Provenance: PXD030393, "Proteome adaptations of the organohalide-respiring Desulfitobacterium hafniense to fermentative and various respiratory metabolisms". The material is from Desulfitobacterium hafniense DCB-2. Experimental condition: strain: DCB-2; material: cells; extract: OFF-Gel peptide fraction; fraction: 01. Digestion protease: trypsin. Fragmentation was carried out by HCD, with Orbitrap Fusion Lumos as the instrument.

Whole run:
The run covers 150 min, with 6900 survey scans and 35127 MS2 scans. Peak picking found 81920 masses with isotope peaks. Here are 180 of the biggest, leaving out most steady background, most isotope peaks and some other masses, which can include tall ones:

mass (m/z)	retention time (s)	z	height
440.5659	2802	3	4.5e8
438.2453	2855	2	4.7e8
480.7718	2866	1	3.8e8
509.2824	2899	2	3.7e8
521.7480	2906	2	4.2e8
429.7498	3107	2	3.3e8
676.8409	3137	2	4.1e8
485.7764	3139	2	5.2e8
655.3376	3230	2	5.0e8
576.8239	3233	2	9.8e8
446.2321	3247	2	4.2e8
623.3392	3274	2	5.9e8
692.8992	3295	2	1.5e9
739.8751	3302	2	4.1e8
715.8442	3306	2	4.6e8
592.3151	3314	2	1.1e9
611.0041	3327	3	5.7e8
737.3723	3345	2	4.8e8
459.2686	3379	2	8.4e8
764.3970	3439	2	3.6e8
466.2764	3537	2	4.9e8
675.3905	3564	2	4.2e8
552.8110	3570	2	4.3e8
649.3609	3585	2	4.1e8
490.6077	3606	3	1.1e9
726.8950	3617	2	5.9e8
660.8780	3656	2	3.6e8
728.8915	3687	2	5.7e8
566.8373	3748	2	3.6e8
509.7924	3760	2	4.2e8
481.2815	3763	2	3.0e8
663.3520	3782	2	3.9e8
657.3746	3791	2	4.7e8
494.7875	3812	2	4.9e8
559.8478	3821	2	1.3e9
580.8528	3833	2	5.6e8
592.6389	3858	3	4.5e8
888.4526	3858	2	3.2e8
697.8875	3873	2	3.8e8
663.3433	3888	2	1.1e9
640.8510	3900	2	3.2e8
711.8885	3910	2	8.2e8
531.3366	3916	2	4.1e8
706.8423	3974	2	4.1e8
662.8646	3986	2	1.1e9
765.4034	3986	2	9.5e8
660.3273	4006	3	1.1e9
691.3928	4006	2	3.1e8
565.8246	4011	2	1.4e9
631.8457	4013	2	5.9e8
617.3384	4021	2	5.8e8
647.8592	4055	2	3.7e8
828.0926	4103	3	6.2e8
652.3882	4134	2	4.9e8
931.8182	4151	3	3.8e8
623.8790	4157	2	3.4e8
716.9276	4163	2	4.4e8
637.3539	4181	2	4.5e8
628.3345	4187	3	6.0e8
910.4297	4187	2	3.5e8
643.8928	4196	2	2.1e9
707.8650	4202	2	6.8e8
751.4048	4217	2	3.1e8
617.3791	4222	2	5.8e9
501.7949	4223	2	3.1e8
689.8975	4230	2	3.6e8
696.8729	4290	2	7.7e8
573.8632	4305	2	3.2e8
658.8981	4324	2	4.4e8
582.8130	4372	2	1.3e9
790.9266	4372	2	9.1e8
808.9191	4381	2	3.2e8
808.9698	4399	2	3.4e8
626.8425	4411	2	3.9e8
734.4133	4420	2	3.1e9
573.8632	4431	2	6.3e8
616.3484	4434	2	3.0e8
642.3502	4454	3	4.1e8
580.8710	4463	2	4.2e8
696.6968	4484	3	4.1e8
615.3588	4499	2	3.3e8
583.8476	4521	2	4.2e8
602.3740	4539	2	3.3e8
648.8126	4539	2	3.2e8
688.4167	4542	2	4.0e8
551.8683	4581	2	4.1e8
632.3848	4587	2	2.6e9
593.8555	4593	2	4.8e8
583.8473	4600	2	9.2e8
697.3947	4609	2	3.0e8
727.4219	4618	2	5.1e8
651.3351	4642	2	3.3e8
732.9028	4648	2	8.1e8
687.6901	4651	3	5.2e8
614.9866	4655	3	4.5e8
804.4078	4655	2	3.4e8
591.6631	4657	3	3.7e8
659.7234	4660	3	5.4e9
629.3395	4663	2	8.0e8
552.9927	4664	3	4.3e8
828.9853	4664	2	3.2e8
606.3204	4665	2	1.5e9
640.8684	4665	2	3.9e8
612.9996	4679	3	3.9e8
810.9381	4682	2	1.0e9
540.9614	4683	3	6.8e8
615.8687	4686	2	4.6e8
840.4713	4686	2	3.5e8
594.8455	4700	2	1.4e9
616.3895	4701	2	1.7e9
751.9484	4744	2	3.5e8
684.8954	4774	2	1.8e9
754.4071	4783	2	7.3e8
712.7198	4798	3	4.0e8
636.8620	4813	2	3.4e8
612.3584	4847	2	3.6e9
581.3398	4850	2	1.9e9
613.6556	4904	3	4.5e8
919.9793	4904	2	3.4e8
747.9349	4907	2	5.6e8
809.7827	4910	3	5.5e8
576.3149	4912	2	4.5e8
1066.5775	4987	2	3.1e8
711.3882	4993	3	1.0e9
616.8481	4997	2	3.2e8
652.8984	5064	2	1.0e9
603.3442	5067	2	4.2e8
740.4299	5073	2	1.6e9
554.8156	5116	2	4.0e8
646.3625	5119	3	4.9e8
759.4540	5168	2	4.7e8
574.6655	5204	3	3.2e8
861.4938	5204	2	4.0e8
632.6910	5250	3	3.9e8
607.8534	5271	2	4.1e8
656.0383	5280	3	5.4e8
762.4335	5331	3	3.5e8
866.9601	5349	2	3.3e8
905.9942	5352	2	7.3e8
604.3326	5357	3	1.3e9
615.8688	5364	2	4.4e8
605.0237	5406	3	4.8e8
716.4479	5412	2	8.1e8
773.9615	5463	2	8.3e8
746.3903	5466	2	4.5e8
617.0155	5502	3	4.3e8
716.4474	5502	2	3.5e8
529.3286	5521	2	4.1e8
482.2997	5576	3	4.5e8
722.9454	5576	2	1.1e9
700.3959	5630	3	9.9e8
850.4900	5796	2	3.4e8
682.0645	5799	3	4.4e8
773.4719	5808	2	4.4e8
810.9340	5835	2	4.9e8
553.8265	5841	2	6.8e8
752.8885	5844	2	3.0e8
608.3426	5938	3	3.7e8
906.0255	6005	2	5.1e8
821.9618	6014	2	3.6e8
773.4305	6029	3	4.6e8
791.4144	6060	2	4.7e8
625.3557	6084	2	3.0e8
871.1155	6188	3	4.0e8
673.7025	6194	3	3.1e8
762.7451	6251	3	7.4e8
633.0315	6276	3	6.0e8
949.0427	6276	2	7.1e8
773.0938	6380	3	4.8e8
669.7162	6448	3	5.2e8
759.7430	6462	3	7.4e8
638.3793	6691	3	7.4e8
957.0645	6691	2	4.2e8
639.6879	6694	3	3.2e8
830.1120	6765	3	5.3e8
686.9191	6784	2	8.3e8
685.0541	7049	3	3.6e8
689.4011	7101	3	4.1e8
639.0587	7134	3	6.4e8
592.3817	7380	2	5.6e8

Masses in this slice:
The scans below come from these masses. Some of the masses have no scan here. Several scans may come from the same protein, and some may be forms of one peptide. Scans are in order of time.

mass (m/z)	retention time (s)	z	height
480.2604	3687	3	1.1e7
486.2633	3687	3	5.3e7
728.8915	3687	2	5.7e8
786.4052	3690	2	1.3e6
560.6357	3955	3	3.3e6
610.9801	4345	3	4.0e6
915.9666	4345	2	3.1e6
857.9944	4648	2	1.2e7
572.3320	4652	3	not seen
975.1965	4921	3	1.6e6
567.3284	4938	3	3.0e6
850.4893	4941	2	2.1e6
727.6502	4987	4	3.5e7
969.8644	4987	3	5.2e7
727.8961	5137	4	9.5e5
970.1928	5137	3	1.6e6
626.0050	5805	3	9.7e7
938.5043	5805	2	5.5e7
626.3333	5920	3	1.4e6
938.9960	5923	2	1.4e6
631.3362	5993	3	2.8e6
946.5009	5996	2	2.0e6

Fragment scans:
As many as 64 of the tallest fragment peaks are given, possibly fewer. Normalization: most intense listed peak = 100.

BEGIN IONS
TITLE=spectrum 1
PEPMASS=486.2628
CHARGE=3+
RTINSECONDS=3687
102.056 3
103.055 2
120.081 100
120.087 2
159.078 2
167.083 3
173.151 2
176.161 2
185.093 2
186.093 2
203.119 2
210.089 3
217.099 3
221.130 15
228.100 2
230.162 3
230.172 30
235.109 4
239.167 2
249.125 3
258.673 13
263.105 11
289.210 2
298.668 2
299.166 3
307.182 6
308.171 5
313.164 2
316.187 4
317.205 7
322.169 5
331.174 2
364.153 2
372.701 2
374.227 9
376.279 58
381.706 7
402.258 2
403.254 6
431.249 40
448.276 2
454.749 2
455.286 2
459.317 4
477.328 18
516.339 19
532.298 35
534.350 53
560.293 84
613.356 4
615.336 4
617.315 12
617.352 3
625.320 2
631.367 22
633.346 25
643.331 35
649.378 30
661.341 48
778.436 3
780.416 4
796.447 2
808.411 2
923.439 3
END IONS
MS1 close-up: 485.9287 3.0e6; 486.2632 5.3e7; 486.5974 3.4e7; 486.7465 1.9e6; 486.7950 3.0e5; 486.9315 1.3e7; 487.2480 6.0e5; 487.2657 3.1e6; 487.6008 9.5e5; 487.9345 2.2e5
Rank 1: [TMT6plex]-SGGETFDGTK[TMT6plex] 0.99
Explained peaks: imm(E) 102.056 | imm(F) 120.081 | int GT 159.078 | int TF-CO 221.130 | y2-H2O²⁺ 230.162 | intact tag 230.172 | int FD-CO 235.109 | y2²⁺ 239.167 | int TF 249.125 | y3-H2O²⁺ 258.673 | int FD 263.105 | a1 289.210 | y4-H2O²⁺ 316.187 | b1 317.205 | int TFD 364.153 | b2 374.227 | y1 376.279 | a3 403.254 | b3 431.249 | y2-H2O 459.317 | y2 477.328 | y3-H2O 516.339 | a4 532.298 | y3 534.350 | b4 560.293 | y4-H2O 631.367 | a5 633.346 | b5-H2O 643.331 | y4 649.378 | b5 661.341 | y5-H2O 778.436 | a6 780.416 | y5 796.447 | b6 808.411 | b7 923.439

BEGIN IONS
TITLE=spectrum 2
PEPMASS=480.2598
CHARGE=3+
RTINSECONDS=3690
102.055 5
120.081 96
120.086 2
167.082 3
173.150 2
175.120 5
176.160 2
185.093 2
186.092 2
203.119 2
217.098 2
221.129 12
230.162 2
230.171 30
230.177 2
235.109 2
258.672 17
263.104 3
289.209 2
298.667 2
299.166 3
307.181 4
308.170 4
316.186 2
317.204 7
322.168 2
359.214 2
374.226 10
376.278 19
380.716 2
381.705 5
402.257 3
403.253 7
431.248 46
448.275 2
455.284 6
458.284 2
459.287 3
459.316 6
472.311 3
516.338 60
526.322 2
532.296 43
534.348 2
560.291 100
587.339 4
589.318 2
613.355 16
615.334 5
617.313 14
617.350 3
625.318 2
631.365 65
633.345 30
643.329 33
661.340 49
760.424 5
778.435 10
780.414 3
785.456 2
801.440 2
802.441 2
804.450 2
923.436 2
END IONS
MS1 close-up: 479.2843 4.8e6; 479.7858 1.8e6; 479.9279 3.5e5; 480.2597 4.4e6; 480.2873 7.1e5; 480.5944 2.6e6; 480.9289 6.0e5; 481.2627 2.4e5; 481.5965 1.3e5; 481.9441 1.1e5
Compared with scan 1, the neutral mass is about 18.01 Da lighter. The peaks in common include that scan's b1, b2, b3, b4, b5, b7 and y1. Moved by the same mass, divided by the ion's charge: scan 1's y2 to 459.316, y2²⁺ to 230.162, y3 to 516.338, y4 to 631.365, y5 to 778.435.
Rank 1: [TMT6plex]-SGGETFDGT[Dehydrated]K[TMT6plex] 0.90
Explained peaks: imm(E) 102.055 | imm(F) 120.081 | y2²⁺ 230.162 | intact tag 230.171 | int FD-CO 235.109 | y3²⁺ 258.672 | int FD 263.104 | a1 289.209 | y4-H2O²⁺ 307.181 | y4²⁺ 316.186 | b1 317.204 | b2 374.226 | y1 376.278 | y5-H2O²⁺ 380.716 | a3 403.253 | b3 431.248 | y2 459.316 | y3 516.338 | a4 532.296 | b4 560.291 | y4-H2O 613.355 | y4 631.365 | a5 633.345 | b5-H2O 643.329 | b5 661.340 | y5-H2O 760.424 | y5 778.435 | b7 923.436

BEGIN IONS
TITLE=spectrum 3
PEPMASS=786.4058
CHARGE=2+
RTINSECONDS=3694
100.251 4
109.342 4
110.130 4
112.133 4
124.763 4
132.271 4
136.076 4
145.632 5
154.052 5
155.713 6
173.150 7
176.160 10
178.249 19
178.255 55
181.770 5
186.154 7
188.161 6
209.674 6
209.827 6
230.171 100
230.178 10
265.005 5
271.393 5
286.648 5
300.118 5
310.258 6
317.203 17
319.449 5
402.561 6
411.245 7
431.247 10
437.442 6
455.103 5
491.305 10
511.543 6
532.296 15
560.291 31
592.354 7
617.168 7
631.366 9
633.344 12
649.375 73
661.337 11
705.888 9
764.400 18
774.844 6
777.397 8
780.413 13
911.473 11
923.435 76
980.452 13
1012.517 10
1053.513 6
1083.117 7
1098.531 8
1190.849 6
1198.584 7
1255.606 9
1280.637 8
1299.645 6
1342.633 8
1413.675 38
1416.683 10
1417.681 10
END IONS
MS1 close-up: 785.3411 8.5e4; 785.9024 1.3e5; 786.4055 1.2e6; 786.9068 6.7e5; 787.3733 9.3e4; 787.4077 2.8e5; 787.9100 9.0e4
Compared with scan 1, this peptide measures about 115.03 Da heavier. Shared peaks include that scan's b1, b3, b4, b5 and b7. Moved by the same mass: that scan's y1 to 491.305 (y2 here), y2 to 592.354 (y3 here), y3 to 649.375 (y4 here), y4 to 764.400 (y5 here), y5 to 911.473 (y6 here).
Rank 1: [TMT6plex]-SGGETFDGTK[TMT6plex]D 0.99
Explained peaks: intact tag 230.171 | b1 317.203 | b3 431.247 | y2 491.305 | a4 532.296 | b4 560.291 | y3 592.354 | y4-H2O 631.366 | a5 633.344 | y4 649.375 | b5 661.337 | y5 764.400 | p-H2O²⁺ 777.397 | y6 911.473 | b7 923.435 | b8 980.452 | y7 1012.517 | y9 1198.584 | y10 1255.606

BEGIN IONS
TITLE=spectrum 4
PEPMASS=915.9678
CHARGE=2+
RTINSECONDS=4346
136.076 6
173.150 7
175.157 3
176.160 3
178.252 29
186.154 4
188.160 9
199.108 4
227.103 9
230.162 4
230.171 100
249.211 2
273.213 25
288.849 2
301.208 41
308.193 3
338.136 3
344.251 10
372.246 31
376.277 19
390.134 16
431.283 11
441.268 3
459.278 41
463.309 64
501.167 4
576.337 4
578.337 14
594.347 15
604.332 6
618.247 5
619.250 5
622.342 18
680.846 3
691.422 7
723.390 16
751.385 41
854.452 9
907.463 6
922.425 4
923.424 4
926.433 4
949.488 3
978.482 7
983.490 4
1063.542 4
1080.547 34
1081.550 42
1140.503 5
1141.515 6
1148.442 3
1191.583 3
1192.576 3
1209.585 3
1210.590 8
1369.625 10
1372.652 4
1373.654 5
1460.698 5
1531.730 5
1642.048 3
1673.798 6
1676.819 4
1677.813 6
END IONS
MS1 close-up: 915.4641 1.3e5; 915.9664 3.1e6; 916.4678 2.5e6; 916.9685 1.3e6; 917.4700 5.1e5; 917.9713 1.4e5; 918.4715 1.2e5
Rank 1: [TMT6plex]-AASYEPEM[Dioxidation]IDSK[TMT6plex] 0.90
Explained peaks: imm(Y) 136.076 | int EP-CO 199.108 | int EP 227.103 | intact tag 230.171 | a1 273.213 | b1 301.208 | a2 344.251 | b2 372.246 | y1 376.277 | int PEM[Dioxidation] 390.134 | a3 431.283 | b3-H2O 441.268 | b3 459.278 | y2 463.309 | y3 578.337 | a4 594.347 | b4-H2O 604.332 | int PEM[Dioxidation]ID 618.247 | b4 622.342 | y4 691.422 | a5 723.390 | b5 751.385 | y5 854.452 | y6 983.490 | y7 1080.547 | y7 isotope 1081.550 | b8 1140.503 | b8 isotope 1141.515 | y8-H2O 1191.583 | y8-H2O isotope 1192.576 | y8 1209.585 | y9 1372.652 | y9 isotope 1373.654

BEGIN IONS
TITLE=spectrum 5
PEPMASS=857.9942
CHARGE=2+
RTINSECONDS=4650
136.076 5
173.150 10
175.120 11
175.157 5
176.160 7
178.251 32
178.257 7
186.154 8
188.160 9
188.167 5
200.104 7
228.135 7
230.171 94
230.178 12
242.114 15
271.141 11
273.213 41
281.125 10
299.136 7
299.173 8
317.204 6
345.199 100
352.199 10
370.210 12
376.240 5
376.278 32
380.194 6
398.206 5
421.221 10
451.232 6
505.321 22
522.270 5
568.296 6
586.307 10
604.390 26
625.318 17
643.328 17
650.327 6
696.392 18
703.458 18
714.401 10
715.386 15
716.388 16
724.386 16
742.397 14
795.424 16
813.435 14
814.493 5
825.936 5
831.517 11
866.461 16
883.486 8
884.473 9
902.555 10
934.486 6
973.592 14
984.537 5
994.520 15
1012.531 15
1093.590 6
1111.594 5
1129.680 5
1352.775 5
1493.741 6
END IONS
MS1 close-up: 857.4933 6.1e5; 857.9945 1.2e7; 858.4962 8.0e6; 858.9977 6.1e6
Rank 1: [TMT6plex]-DP[Oxidation]QGVAAQVVEK[TMT6plex] 0.75 / anything else 0.25
Explained peaks: int AQ 200.104 | int QV 228.135 | intact tag 230.171 | int P[Oxidation]Q 242.114 | int AAQ 271.141 | int P[Oxidation]QG 299.136 | int AQV 299.173 | a1 317.204 | b1 345.199 | int VAAQ 370.210 | y1 376.278 | int P[Oxidation]QGV 398.206 | y2 505.321 | b3-H2O 568.296 | b3 586.307 | y3 604.390 | b4-H2O 625.318 | b4 643.328 | y4 703.458 | a5 714.401 | b5-H2O 724.386 | b5 742.397 | b6-H2O 795.424 | b6 813.435 | y5-NH3 814.493 | y5 831.517 | b7-H2O 866.461 | b7 884.473 | y6 902.555 | y7 973.592 | a8 984.537 | b8-H2O 994.520 | b8 1012.531 | b9-H2O 1093.590 | b9 1111.594 | y9 1129.680 | y11-H2O 1352.775

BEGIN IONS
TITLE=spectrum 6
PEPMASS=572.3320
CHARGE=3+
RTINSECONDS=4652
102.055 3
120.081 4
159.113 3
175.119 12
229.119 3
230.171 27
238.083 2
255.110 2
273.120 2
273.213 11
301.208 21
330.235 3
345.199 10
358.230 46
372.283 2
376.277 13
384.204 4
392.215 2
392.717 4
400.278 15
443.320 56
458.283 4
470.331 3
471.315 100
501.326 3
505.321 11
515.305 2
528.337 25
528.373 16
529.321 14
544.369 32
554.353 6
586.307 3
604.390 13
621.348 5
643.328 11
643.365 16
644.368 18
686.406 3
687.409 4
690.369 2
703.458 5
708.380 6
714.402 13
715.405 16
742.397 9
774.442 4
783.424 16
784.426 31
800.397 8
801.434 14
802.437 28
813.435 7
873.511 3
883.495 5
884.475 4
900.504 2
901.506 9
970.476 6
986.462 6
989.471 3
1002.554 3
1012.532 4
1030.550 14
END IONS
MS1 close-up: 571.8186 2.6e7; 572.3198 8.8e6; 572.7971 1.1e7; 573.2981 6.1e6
Rank 1: [TMT6plex]-DP[Oxidation]QGVAAQVVEK[TMT6plex] 0.40 / anything else 0.60
Explained peaks: imm(E) 102.055 | intact tag 230.171 | b1 345.199 | y1 376.277 | y2 505.321 | b3 586.307 | y3 604.390 | b4 643.328 | y4 703.458 | a5 714.402 | b5 742.397 | b6 813.435 | b7 884.475 | b8 1012.532

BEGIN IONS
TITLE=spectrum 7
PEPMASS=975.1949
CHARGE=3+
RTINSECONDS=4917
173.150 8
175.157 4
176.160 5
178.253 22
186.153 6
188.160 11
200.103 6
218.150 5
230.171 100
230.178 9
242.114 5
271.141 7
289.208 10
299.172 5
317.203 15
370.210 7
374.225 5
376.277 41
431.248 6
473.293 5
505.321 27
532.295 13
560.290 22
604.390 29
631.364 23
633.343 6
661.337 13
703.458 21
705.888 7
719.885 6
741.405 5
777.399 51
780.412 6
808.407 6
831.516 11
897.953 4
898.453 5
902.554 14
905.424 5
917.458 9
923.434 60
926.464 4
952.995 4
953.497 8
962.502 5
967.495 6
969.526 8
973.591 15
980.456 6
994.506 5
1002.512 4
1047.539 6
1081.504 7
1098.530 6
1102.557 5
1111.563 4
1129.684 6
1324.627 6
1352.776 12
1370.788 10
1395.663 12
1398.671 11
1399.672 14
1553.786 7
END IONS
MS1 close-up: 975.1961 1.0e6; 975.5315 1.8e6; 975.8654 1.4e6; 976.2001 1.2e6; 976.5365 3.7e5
Against scan 3, the neutral mass is about 1351.77 Da heavier. Shared peaks include that scan's b1, b3, b4, b5, b7 and b8.
Rank 1: [TMT6plex]-SGGETFDGTK[TMT6plex]DP[Oxidation]QGVAAQVVEK[TMT6plex] 0.75 / anything else 0.25
Explained peaks: int AQ 200.103 | intact tag 230.171 | int P[Oxidation]Q 242.114 | int AAQ 271.141 | a1 289.208 | int AQV 299.172 | b1 317.203 | int VAAQ 370.210 | b2 374.225 | y1 376.277 | b3 431.248 | int K[TMT6plex]D 473.293 | y2 505.321 | a4 532.295 | b4 560.290 | y3 604.390 | int DGTK[TMT6plex] 631.364 | a5 633.343 | b5 661.337 | y4 703.458 | b10²⁺ 719.885 | b11²⁺ 777.399 | a6 780.412 | b6 808.407 | y5 831.516 | b13²⁺ 897.953 | b13²⁺ isotope 898.453 | y6 902.554 | b7-H2O 905.424 | b14-H2O²⁺ 917.458 | b7 923.434 | b14²⁺ 926.464 | p-NH3³⁺ 969.526 | y7 973.591 | b8 980.456 | b16-H2O²⁺ 1002.512 | b9 1081.504 | b18-NH3²⁺ 1102.557 | y9 1129.684 | y11-H2O 1352.776 | y11 1370.788 | b11 1553.786

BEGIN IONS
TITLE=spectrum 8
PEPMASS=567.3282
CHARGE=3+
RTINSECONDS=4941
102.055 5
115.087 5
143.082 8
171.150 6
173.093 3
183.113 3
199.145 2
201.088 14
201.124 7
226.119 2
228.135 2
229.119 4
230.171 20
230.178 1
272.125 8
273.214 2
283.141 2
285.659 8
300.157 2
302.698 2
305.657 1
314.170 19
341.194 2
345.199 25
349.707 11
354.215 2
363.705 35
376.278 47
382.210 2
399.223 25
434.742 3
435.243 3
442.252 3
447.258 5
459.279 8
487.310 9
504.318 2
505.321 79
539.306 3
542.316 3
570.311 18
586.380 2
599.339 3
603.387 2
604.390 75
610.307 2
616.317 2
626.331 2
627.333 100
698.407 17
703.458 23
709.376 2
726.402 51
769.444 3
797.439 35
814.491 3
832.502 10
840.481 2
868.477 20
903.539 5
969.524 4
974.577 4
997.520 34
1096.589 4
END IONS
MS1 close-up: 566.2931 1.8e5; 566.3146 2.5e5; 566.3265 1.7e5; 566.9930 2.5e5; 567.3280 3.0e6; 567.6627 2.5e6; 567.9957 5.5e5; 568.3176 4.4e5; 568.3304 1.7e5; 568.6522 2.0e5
Rank 1: [TMT6plex]-DPQGVAAQ[Deamidated]VVEK[TMT6plex] 0.99
Explained peaks: imm(E) 102.055 | int AA-CO 115.087 | int AA 143.082 | int VV-CO 171.150 | int AQ[Deamidated]-CO 173.093 | int VV 199.145 | int AQ[Deamidated] 201.088 | int Q[Deamidated]V-CO 201.124 | int PQ 226.119 | int GVA 228.135 | int Q[Deamidated]V 229.119 | intact tag 230.171 | int AAQ[Deamidated] 272.125 | int PQG 283.141 | int AQ[Deamidated]V 300.157 | y3²⁺ 302.698 | b1 345.199 | y1 376.278 | int PQGV 382.210 | int AQ[Deamidated]VV 399.223 | b2 442.252 | y2-H2O 487.310 | y2 505.321 | a3 542.316 | b3 570.311 | y3-H2O 586.380 | a4 599.339 | y3 604.390 | b4-NH3 610.307 | b4 627.333 | a5 698.407 | y4 703.458 | b5-NH3 709.376 | b5 726.402 | a6 769.444 | b6 797.439 | y5-H2O 814.491 | y5 832.502 | a7 840.481 | b7 868.477 | y6 903.539 | a8 969.524 | y7 974.577 | b8 997.520 | b9 1096.589

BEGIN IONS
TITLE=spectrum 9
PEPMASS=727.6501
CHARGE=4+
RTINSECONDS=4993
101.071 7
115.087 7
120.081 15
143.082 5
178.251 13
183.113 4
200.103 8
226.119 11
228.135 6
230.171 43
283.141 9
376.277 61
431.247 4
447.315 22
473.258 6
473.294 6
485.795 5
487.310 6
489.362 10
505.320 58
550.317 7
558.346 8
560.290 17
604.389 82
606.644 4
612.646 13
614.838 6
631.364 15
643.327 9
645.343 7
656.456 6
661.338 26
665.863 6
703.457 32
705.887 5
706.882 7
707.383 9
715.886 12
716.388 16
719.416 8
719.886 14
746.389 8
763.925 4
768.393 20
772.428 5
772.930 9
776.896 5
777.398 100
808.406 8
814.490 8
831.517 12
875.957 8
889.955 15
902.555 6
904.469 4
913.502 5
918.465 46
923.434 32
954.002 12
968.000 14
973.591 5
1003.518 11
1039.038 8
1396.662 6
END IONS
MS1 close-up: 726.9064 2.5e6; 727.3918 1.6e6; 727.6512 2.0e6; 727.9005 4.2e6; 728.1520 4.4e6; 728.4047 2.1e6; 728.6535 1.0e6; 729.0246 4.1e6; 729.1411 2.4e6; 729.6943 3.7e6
Compared with scan 3, the neutral mass is about 1335.77 Da heavier. Recurring here: scan 3's b3, b4, b5 and b7.
Rank 1: [TMT6plex]-SGGETFDGTK[TMT6plex]DPQGVAAQVVEK[TMT6plex] 0.99
Explained peaks: imm(Q) 101.071 | int AA-CO 115.087 | imm(F) 120.081 | int AA 143.082 | int AQ 200.103 | int PQ 226.119 | int QV 228.135 | intact tag 230.171 | int PQG 283.141 | y1 376.277 | b3 431.247 | int K[TMT6plex]D 473.294 | y2-H2O 487.310 | y2 505.320 | b4 560.290 | y3 604.389 | int DGTK[TMT6plex] 631.364 | b5-H2O 643.327 | b5 661.338 | y4 703.457 | b10²⁺ 719.886 | b11-H2O²⁺ 768.393 | b11²⁺ 777.398 | b6 808.406 | y5-NH3 814.490 | y5 831.517 | b13²⁺ 889.955 | y6 902.555 | b14²⁺ 918.465 | b7 923.434 | b15²⁺ 968.000 | y7 973.591 | b16²⁺ 1003.518 | b17²⁺ 1039.038

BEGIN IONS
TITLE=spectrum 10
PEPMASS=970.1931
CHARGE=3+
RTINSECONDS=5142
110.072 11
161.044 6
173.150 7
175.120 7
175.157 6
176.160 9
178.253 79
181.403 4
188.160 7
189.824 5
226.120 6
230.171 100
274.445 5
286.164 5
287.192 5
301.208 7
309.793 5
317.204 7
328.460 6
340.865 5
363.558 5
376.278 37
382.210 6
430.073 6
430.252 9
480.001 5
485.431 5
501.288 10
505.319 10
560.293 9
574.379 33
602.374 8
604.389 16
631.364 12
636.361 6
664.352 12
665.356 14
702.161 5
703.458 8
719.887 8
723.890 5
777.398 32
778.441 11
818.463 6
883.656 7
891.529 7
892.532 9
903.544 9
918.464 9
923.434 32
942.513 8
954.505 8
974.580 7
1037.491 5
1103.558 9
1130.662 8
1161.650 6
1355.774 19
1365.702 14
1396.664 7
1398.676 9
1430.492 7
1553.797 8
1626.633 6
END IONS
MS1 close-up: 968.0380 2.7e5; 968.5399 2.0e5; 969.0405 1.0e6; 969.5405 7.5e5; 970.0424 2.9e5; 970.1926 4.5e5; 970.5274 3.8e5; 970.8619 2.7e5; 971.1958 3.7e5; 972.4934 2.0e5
Relative to scan 9, the neutral mass is about 0.99 Da heavier. Shared peaks include scan 9's b7, b10²⁺, b11²⁺, b14²⁺, y1, y2, y3 and y4. Moved by the same mass: scan 9's y6 to 903.544, y7 to 974.580.
Rank 1: [TMT6plex]-SGGETFDGTK[TMT6plex]DPQGVAAQ[Deamidated]VVEK[TMT6plex] 0.98
Explained peaks: intact tag 230.171 | b1 317.204 | y1 376.278 | int PQGV 382.210 | y2 505.319 | b4 560.293 | y3 604.389 | int DGTK[TMT6plex] 631.364 | y4 703.458 | b10²⁺ 719.887 | b11²⁺ 777.398 | y6 903.544 | b14²⁺ 918.464 | b7 923.434 | y7 974.580 | b18²⁺ 1103.558 | y9 1130.662 | y11 1355.774 | b11 1553.797

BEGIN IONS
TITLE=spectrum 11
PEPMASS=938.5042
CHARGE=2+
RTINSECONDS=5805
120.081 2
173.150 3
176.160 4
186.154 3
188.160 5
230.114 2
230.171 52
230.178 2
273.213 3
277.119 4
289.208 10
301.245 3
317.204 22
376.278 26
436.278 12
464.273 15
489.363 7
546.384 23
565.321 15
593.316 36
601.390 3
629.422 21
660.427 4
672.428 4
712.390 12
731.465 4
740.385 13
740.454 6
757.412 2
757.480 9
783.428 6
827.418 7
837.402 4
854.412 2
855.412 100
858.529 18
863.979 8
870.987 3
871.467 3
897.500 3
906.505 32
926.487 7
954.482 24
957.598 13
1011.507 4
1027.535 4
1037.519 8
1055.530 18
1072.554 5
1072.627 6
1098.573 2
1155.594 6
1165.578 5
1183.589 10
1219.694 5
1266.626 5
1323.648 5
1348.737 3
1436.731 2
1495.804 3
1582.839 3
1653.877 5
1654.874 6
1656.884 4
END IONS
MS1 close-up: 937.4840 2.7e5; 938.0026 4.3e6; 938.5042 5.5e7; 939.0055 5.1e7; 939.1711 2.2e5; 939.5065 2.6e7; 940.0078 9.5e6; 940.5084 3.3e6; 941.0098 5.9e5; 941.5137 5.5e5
Rank 1: [TMT6plex]-SFEFDVTQM[Oxidation]GLK[TMT6plex] 0.99
Explained peaks: imm(F) 120.081 | int TQ 230.114 | intact tag 230.171 | int FE 277.119 | a1 289.208 | b1 317.204 | y1 376.278 | a2 436.278 | b2 464.273 | y2 489.363 | y3 546.384 | a3 565.321 | b3 593.316 | y4-CH4SO 629.422 | a4 712.390 | b4 740.385 | y5-CH4SO 757.480 | a5 827.418 | b5-H2O 837.402 | b5 855.412 | y6-CH4SO 858.529 | p-CH4SO²⁺ 906.505 | a6 926.487 | b6 954.482 | y7-CH4SO 957.598 | a7 1027.535 | b7-H2O 1037.519 | b7 1055.530 | y8-CH4SO 1072.627 | a8 1155.594 | b8-H2O 1165.578 | b8 1183.589 | y9-CH4SO 1219.694 | b9-CH4SO 1266.626 | b10-CH4SO 1323.648 | y10-CH4SO 1348.737 | b11-CH4SO 1436.731 | y11-CH4SO 1495.804

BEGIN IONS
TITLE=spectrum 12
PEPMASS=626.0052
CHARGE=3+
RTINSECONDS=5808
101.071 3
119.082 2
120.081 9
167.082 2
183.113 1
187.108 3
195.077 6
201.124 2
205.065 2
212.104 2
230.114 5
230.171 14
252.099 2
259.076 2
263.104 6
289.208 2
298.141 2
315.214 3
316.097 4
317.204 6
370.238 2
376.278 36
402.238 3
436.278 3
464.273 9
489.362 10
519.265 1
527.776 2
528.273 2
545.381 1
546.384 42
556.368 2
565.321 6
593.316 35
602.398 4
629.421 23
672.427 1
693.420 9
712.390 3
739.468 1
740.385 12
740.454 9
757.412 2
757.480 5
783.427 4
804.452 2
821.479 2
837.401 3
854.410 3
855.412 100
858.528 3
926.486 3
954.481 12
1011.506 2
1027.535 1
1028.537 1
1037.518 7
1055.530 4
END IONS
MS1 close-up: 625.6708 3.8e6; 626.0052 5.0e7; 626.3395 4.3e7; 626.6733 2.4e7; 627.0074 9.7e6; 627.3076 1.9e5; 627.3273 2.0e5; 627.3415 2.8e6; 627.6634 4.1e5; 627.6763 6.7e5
Same neutral mass as scan 11, in a different charge state and at about the same time. Shared peaks include that scan's b3, b4, b5, b6, b7, y1, y2 and y3.
Rank 1: [TMT6plex]-SFEFDVTQM[Oxidation]GLK[TMT6plex] 0.99
Explained peaks: imm(Q) 101.071 | imm(F) 120.081 | int VT-H2O 183.113 | int VT 201.124 | int M[Oxidation]G 205.065 | int TQ-H2O 212.104 | int TQ 230.114 | intact tag 230.171 | int FD 263.104 | a1 289.208 | b1 317.204 | y1 376.278 | a2 436.278 | b2 464.273 | y2 489.362 | y3 546.384 | a3 565.321 | b3 593.316 | y4-CH4SO 629.421 | y4 693.420 | a4 712.390 | b4 740.385 | y5-CH4SO 757.480 | y5-NH3 804.452 | y5 821.479 | b5-H2O 837.401 | b5 855.412 | y6-CH4SO 858.528 | a6 926.486 | b6 954.481 | a7 1027.535 | a7 isotope 1028.537 | b7-H2O 1037.518 | b7 1055.530

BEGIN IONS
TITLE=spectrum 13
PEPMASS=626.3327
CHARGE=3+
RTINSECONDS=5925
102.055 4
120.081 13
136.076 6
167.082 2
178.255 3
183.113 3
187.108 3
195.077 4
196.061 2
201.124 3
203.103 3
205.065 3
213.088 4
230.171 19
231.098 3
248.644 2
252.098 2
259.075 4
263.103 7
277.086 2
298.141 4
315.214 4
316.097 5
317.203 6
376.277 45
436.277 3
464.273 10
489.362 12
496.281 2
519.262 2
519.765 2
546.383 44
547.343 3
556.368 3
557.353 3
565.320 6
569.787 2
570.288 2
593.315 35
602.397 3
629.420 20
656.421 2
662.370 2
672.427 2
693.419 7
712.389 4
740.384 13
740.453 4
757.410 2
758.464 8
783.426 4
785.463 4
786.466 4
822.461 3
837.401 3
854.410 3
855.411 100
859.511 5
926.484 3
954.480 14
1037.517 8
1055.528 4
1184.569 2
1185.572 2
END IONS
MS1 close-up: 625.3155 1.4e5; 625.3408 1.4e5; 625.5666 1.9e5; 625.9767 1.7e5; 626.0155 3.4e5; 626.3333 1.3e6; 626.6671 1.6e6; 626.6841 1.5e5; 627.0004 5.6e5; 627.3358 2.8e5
Against scan 11, the neutral mass is about 0.98 Da heavier. Shared peaks include that scan's b3, b4, b5, b6, b7, y1, y2 and y3. Shifted by that mass: that scan's b8 to 1184.569.
Rank 1: [TMT6plex]-SFEFDVTQ[Deamidated]M[Oxidation]GLK[TMT6plex] 0.99
Explained peaks: imm(E) 102.055 | imm(F) 120.081 | int VT-H2O 183.113 | int VT 201.124 | int TQ[Deamidated]-CO 203.103 | int M[Oxidation]G 205.065 | int TQ[Deamidated]-H2O 213.088 | intact tag 230.171 | int TQ[Deamidated] 231.098 | int FD 263.103 | int Q[Deamidated]M[Oxidation] 277.086 | b1 317.203 | y1 376.277 | a2 436.277 | b2 464.273 | y2 489.362 | y3 546.383 | a3 565.320 | b3 593.315 | y4-CH4SO 629.420 | y4 693.419 | a4 712.389 | b4 740.384 | y5-CH4SO 758.464 | y5 822.461 | b5-H2O 837.401 | b5 855.411 | y6-CH4SO 859.511 | a6 926.484 | b6 954.480 | b7-H2O 1037.517 | b7 1055.528 | b8 1184.569 | b8 isotope 1185.572

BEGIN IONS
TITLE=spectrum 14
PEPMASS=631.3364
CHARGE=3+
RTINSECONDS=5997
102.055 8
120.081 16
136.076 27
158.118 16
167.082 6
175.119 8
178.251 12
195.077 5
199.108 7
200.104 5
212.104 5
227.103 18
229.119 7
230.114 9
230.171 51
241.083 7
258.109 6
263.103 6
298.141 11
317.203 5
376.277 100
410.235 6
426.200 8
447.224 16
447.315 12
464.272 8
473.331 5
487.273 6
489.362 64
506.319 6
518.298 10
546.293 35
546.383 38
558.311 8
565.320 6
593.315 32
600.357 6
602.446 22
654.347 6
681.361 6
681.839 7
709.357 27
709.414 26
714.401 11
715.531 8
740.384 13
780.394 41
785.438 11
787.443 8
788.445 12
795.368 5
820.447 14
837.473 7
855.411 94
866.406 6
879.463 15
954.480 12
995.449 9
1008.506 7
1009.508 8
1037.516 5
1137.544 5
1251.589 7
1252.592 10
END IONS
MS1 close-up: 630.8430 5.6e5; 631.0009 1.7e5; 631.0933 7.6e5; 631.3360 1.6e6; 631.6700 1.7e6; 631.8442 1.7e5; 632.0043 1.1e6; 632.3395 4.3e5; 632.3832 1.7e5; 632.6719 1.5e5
Compared with scan 11, this peptide measures about 15.99 Da heavier. Shared peaks include scan 11's b2, b3, b4, b5, b6, y1, y2 and y3.
Rank 1: [TMT6plex]-SFEFDVTQM[Dioxidation]GLK[TMT6plex] 0.90
Explained peaks: imm(E) 102.055 | imm(F) 120.081 | int TQ-H2O 212.104 | int TQ 230.114 | intact tag 230.171 | int FD 263.103 | b1 317.203 | y1 376.277 | b2 464.272 | y2 489.362 | y3 546.383 | a3 565.320 | b3 593.315 | y4 709.414 | b4 740.384 | y5-NH3 820.447 | y5 837.473 | b5 855.411 | b6 954.480 | b7-H2O 1037.516

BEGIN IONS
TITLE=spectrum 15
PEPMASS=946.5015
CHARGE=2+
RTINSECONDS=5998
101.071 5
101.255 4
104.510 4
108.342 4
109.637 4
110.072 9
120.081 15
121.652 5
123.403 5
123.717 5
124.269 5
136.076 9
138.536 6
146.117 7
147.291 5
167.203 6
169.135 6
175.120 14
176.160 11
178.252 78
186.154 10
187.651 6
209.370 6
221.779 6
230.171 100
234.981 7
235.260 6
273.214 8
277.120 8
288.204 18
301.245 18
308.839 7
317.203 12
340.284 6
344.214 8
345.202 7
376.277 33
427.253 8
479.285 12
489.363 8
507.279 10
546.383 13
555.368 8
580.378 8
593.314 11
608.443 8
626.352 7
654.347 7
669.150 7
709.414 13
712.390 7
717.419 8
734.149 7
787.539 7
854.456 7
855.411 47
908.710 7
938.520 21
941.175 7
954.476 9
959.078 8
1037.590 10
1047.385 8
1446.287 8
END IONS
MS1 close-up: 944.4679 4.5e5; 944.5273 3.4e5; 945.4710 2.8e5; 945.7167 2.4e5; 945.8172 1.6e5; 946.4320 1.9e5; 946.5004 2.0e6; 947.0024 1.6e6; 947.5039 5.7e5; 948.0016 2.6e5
The same neutral mass as scan 14, in a different charge state and at about the same time. Shared peaks include scan 14's b1, b3, b5, b6, y1, y2, y3 and y4.
Rank 1: [TMT6plex]-SFEFDVTQM[Dioxidation]GLK[TMT6plex] 0.90
Explained peaks: imm(Q) 101.071 | imm(F) 120.081 | intact tag 230.171 | b1 317.203 | y1 376.277 | y2 489.363 | y3 546.383 | b3 593.314 | y4 709.414 | b5 855.411 | y6 938.520 | b6 954.476 | y7 1037.590

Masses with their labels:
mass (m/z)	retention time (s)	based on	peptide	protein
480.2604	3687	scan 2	[TMT6plex]-SGGETFDGT[Dehydrated]K[TMT6plex]	Electron transfer flavoprotein small subunit (B8FX81)
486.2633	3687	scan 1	[TMT6plex]-SGGETFDGTK[TMT6plex]	Electron transfer flavoprotein small subunit (B8FX81)
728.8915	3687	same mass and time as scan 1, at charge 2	[TMT6plex]-SGGETFDGTK[TMT6plex]	Electron transfer flavoprotein small subunit (B8FX81)
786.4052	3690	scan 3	[TMT6plex]-SGGETFDGTK[TMT6plex]D	Electron transfer flavoprotein small subunit (B8FX81)
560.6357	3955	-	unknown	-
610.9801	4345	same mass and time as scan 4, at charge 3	[TMT6plex]-AASYEPEM[Dioxidation]IDSK[TMT6plex]	Electron transfer flavoprotein small subunit (B8FX81)
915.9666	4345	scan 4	[TMT6plex]-AASYEPEM[Dioxidation]IDSK[TMT6plex]	Electron transfer flavoprotein small subunit (B8FX81)
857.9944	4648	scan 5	[TMT6plex]-DP[Oxidation]QGVAAQVVEK[TMT6plex] (uncertain)	Electron transfer flavoprotein small subunit (B8FX81), if the peptide is right
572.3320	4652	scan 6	[TMT6plex]-DP[Oxidation]QGVAAQVVEK[TMT6plex] (only a guess)	Electron transfer flavoprotein small subunit (B8FX81), if the peptide is right
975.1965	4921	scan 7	[TMT6plex]-SGGETFDGTK[TMT6plex]DP[Oxidation]QGVAAQVVEK[TMT6plex] (uncertain)	Electron transfer flavoprotein small subunit (B8FX81), if the peptide is right
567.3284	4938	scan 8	[TMT6plex]-DPQGVAAQ[Deamidated]VVEK[TMT6plex]	Electron transfer flavoprotein small subunit (B8FX81)
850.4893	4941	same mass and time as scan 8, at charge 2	[TMT6plex]-DPQGVAAQ[Deamidated]VVEK[TMT6plex]	Electron transfer flavoprotein small subunit (B8FX81)
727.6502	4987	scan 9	[TMT6plex]-SGGETFDGTK[TMT6plex]DPQGVAAQVVEK[TMT6plex]	Electron transfer flavoprotein small subunit (B8FX81)
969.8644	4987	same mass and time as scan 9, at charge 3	[TMT6plex]-SGGETFDGTK[TMT6plex]DPQGVAAQVVEK[TMT6plex]	Electron transfer flavoprotein small subunit (B8FX81)
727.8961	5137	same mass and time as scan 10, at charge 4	[TMT6plex]-SGGETFDGTK[TMT6plex]DPQGVAAQ[Deamidated]VVEK[TMT6plex]	Electron transfer flavoprotein small subunit (B8FX81)
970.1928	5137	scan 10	[TMT6plex]-SGGETFDGTK[TMT6plex]DPQGVAAQ[Deamidated]VVEK[TMT6plex]	Electron transfer flavoprotein small subunit (B8FX81)
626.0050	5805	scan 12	[TMT6plex]-SFEFDVTQM[Oxidation]GLK[TMT6plex]	Electron transfer flavoprotein small subunit (B8FX81)
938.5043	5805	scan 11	[TMT6plex]-SFEFDVTQM[Oxidation]GLK[TMT6plex]	Electron transfer flavoprotein small subunit (B8FX81)
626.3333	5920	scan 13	[TMT6plex]-SFEFDVTQ[Deamidated]M[Oxidation]GLK[TMT6plex]	Electron transfer flavoprotein small subunit (B8FX81)
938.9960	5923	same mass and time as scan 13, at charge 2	[TMT6plex]-SFEFDVTQ[Deamidated]M[Oxidation]GLK[TMT6plex]	Electron transfer flavoprotein small subunit (B8FX81)
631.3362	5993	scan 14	[TMT6plex]-SFEFDVTQM[Dioxidation]GLK[TMT6plex]	Electron transfer flavoprotein small subunit (B8FX81)
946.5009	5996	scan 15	[TMT6plex]-SFEFDVTQM[Dioxidation]GLK[TMT6plex]	Electron transfer flavoprotein small subunit (B8FX81)

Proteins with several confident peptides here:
- Scans 1, 2, 3, 4, 8, 9, 10, 11, 12, 13, 14 and 15: 6 peptides of Electron transfer flavoprotein small subunit (Dhaf_2776, B8FX81). These scans cover residues 199-222 and 238-259 of its 277 residues. Scans 5, 6 and 7 may belong here too.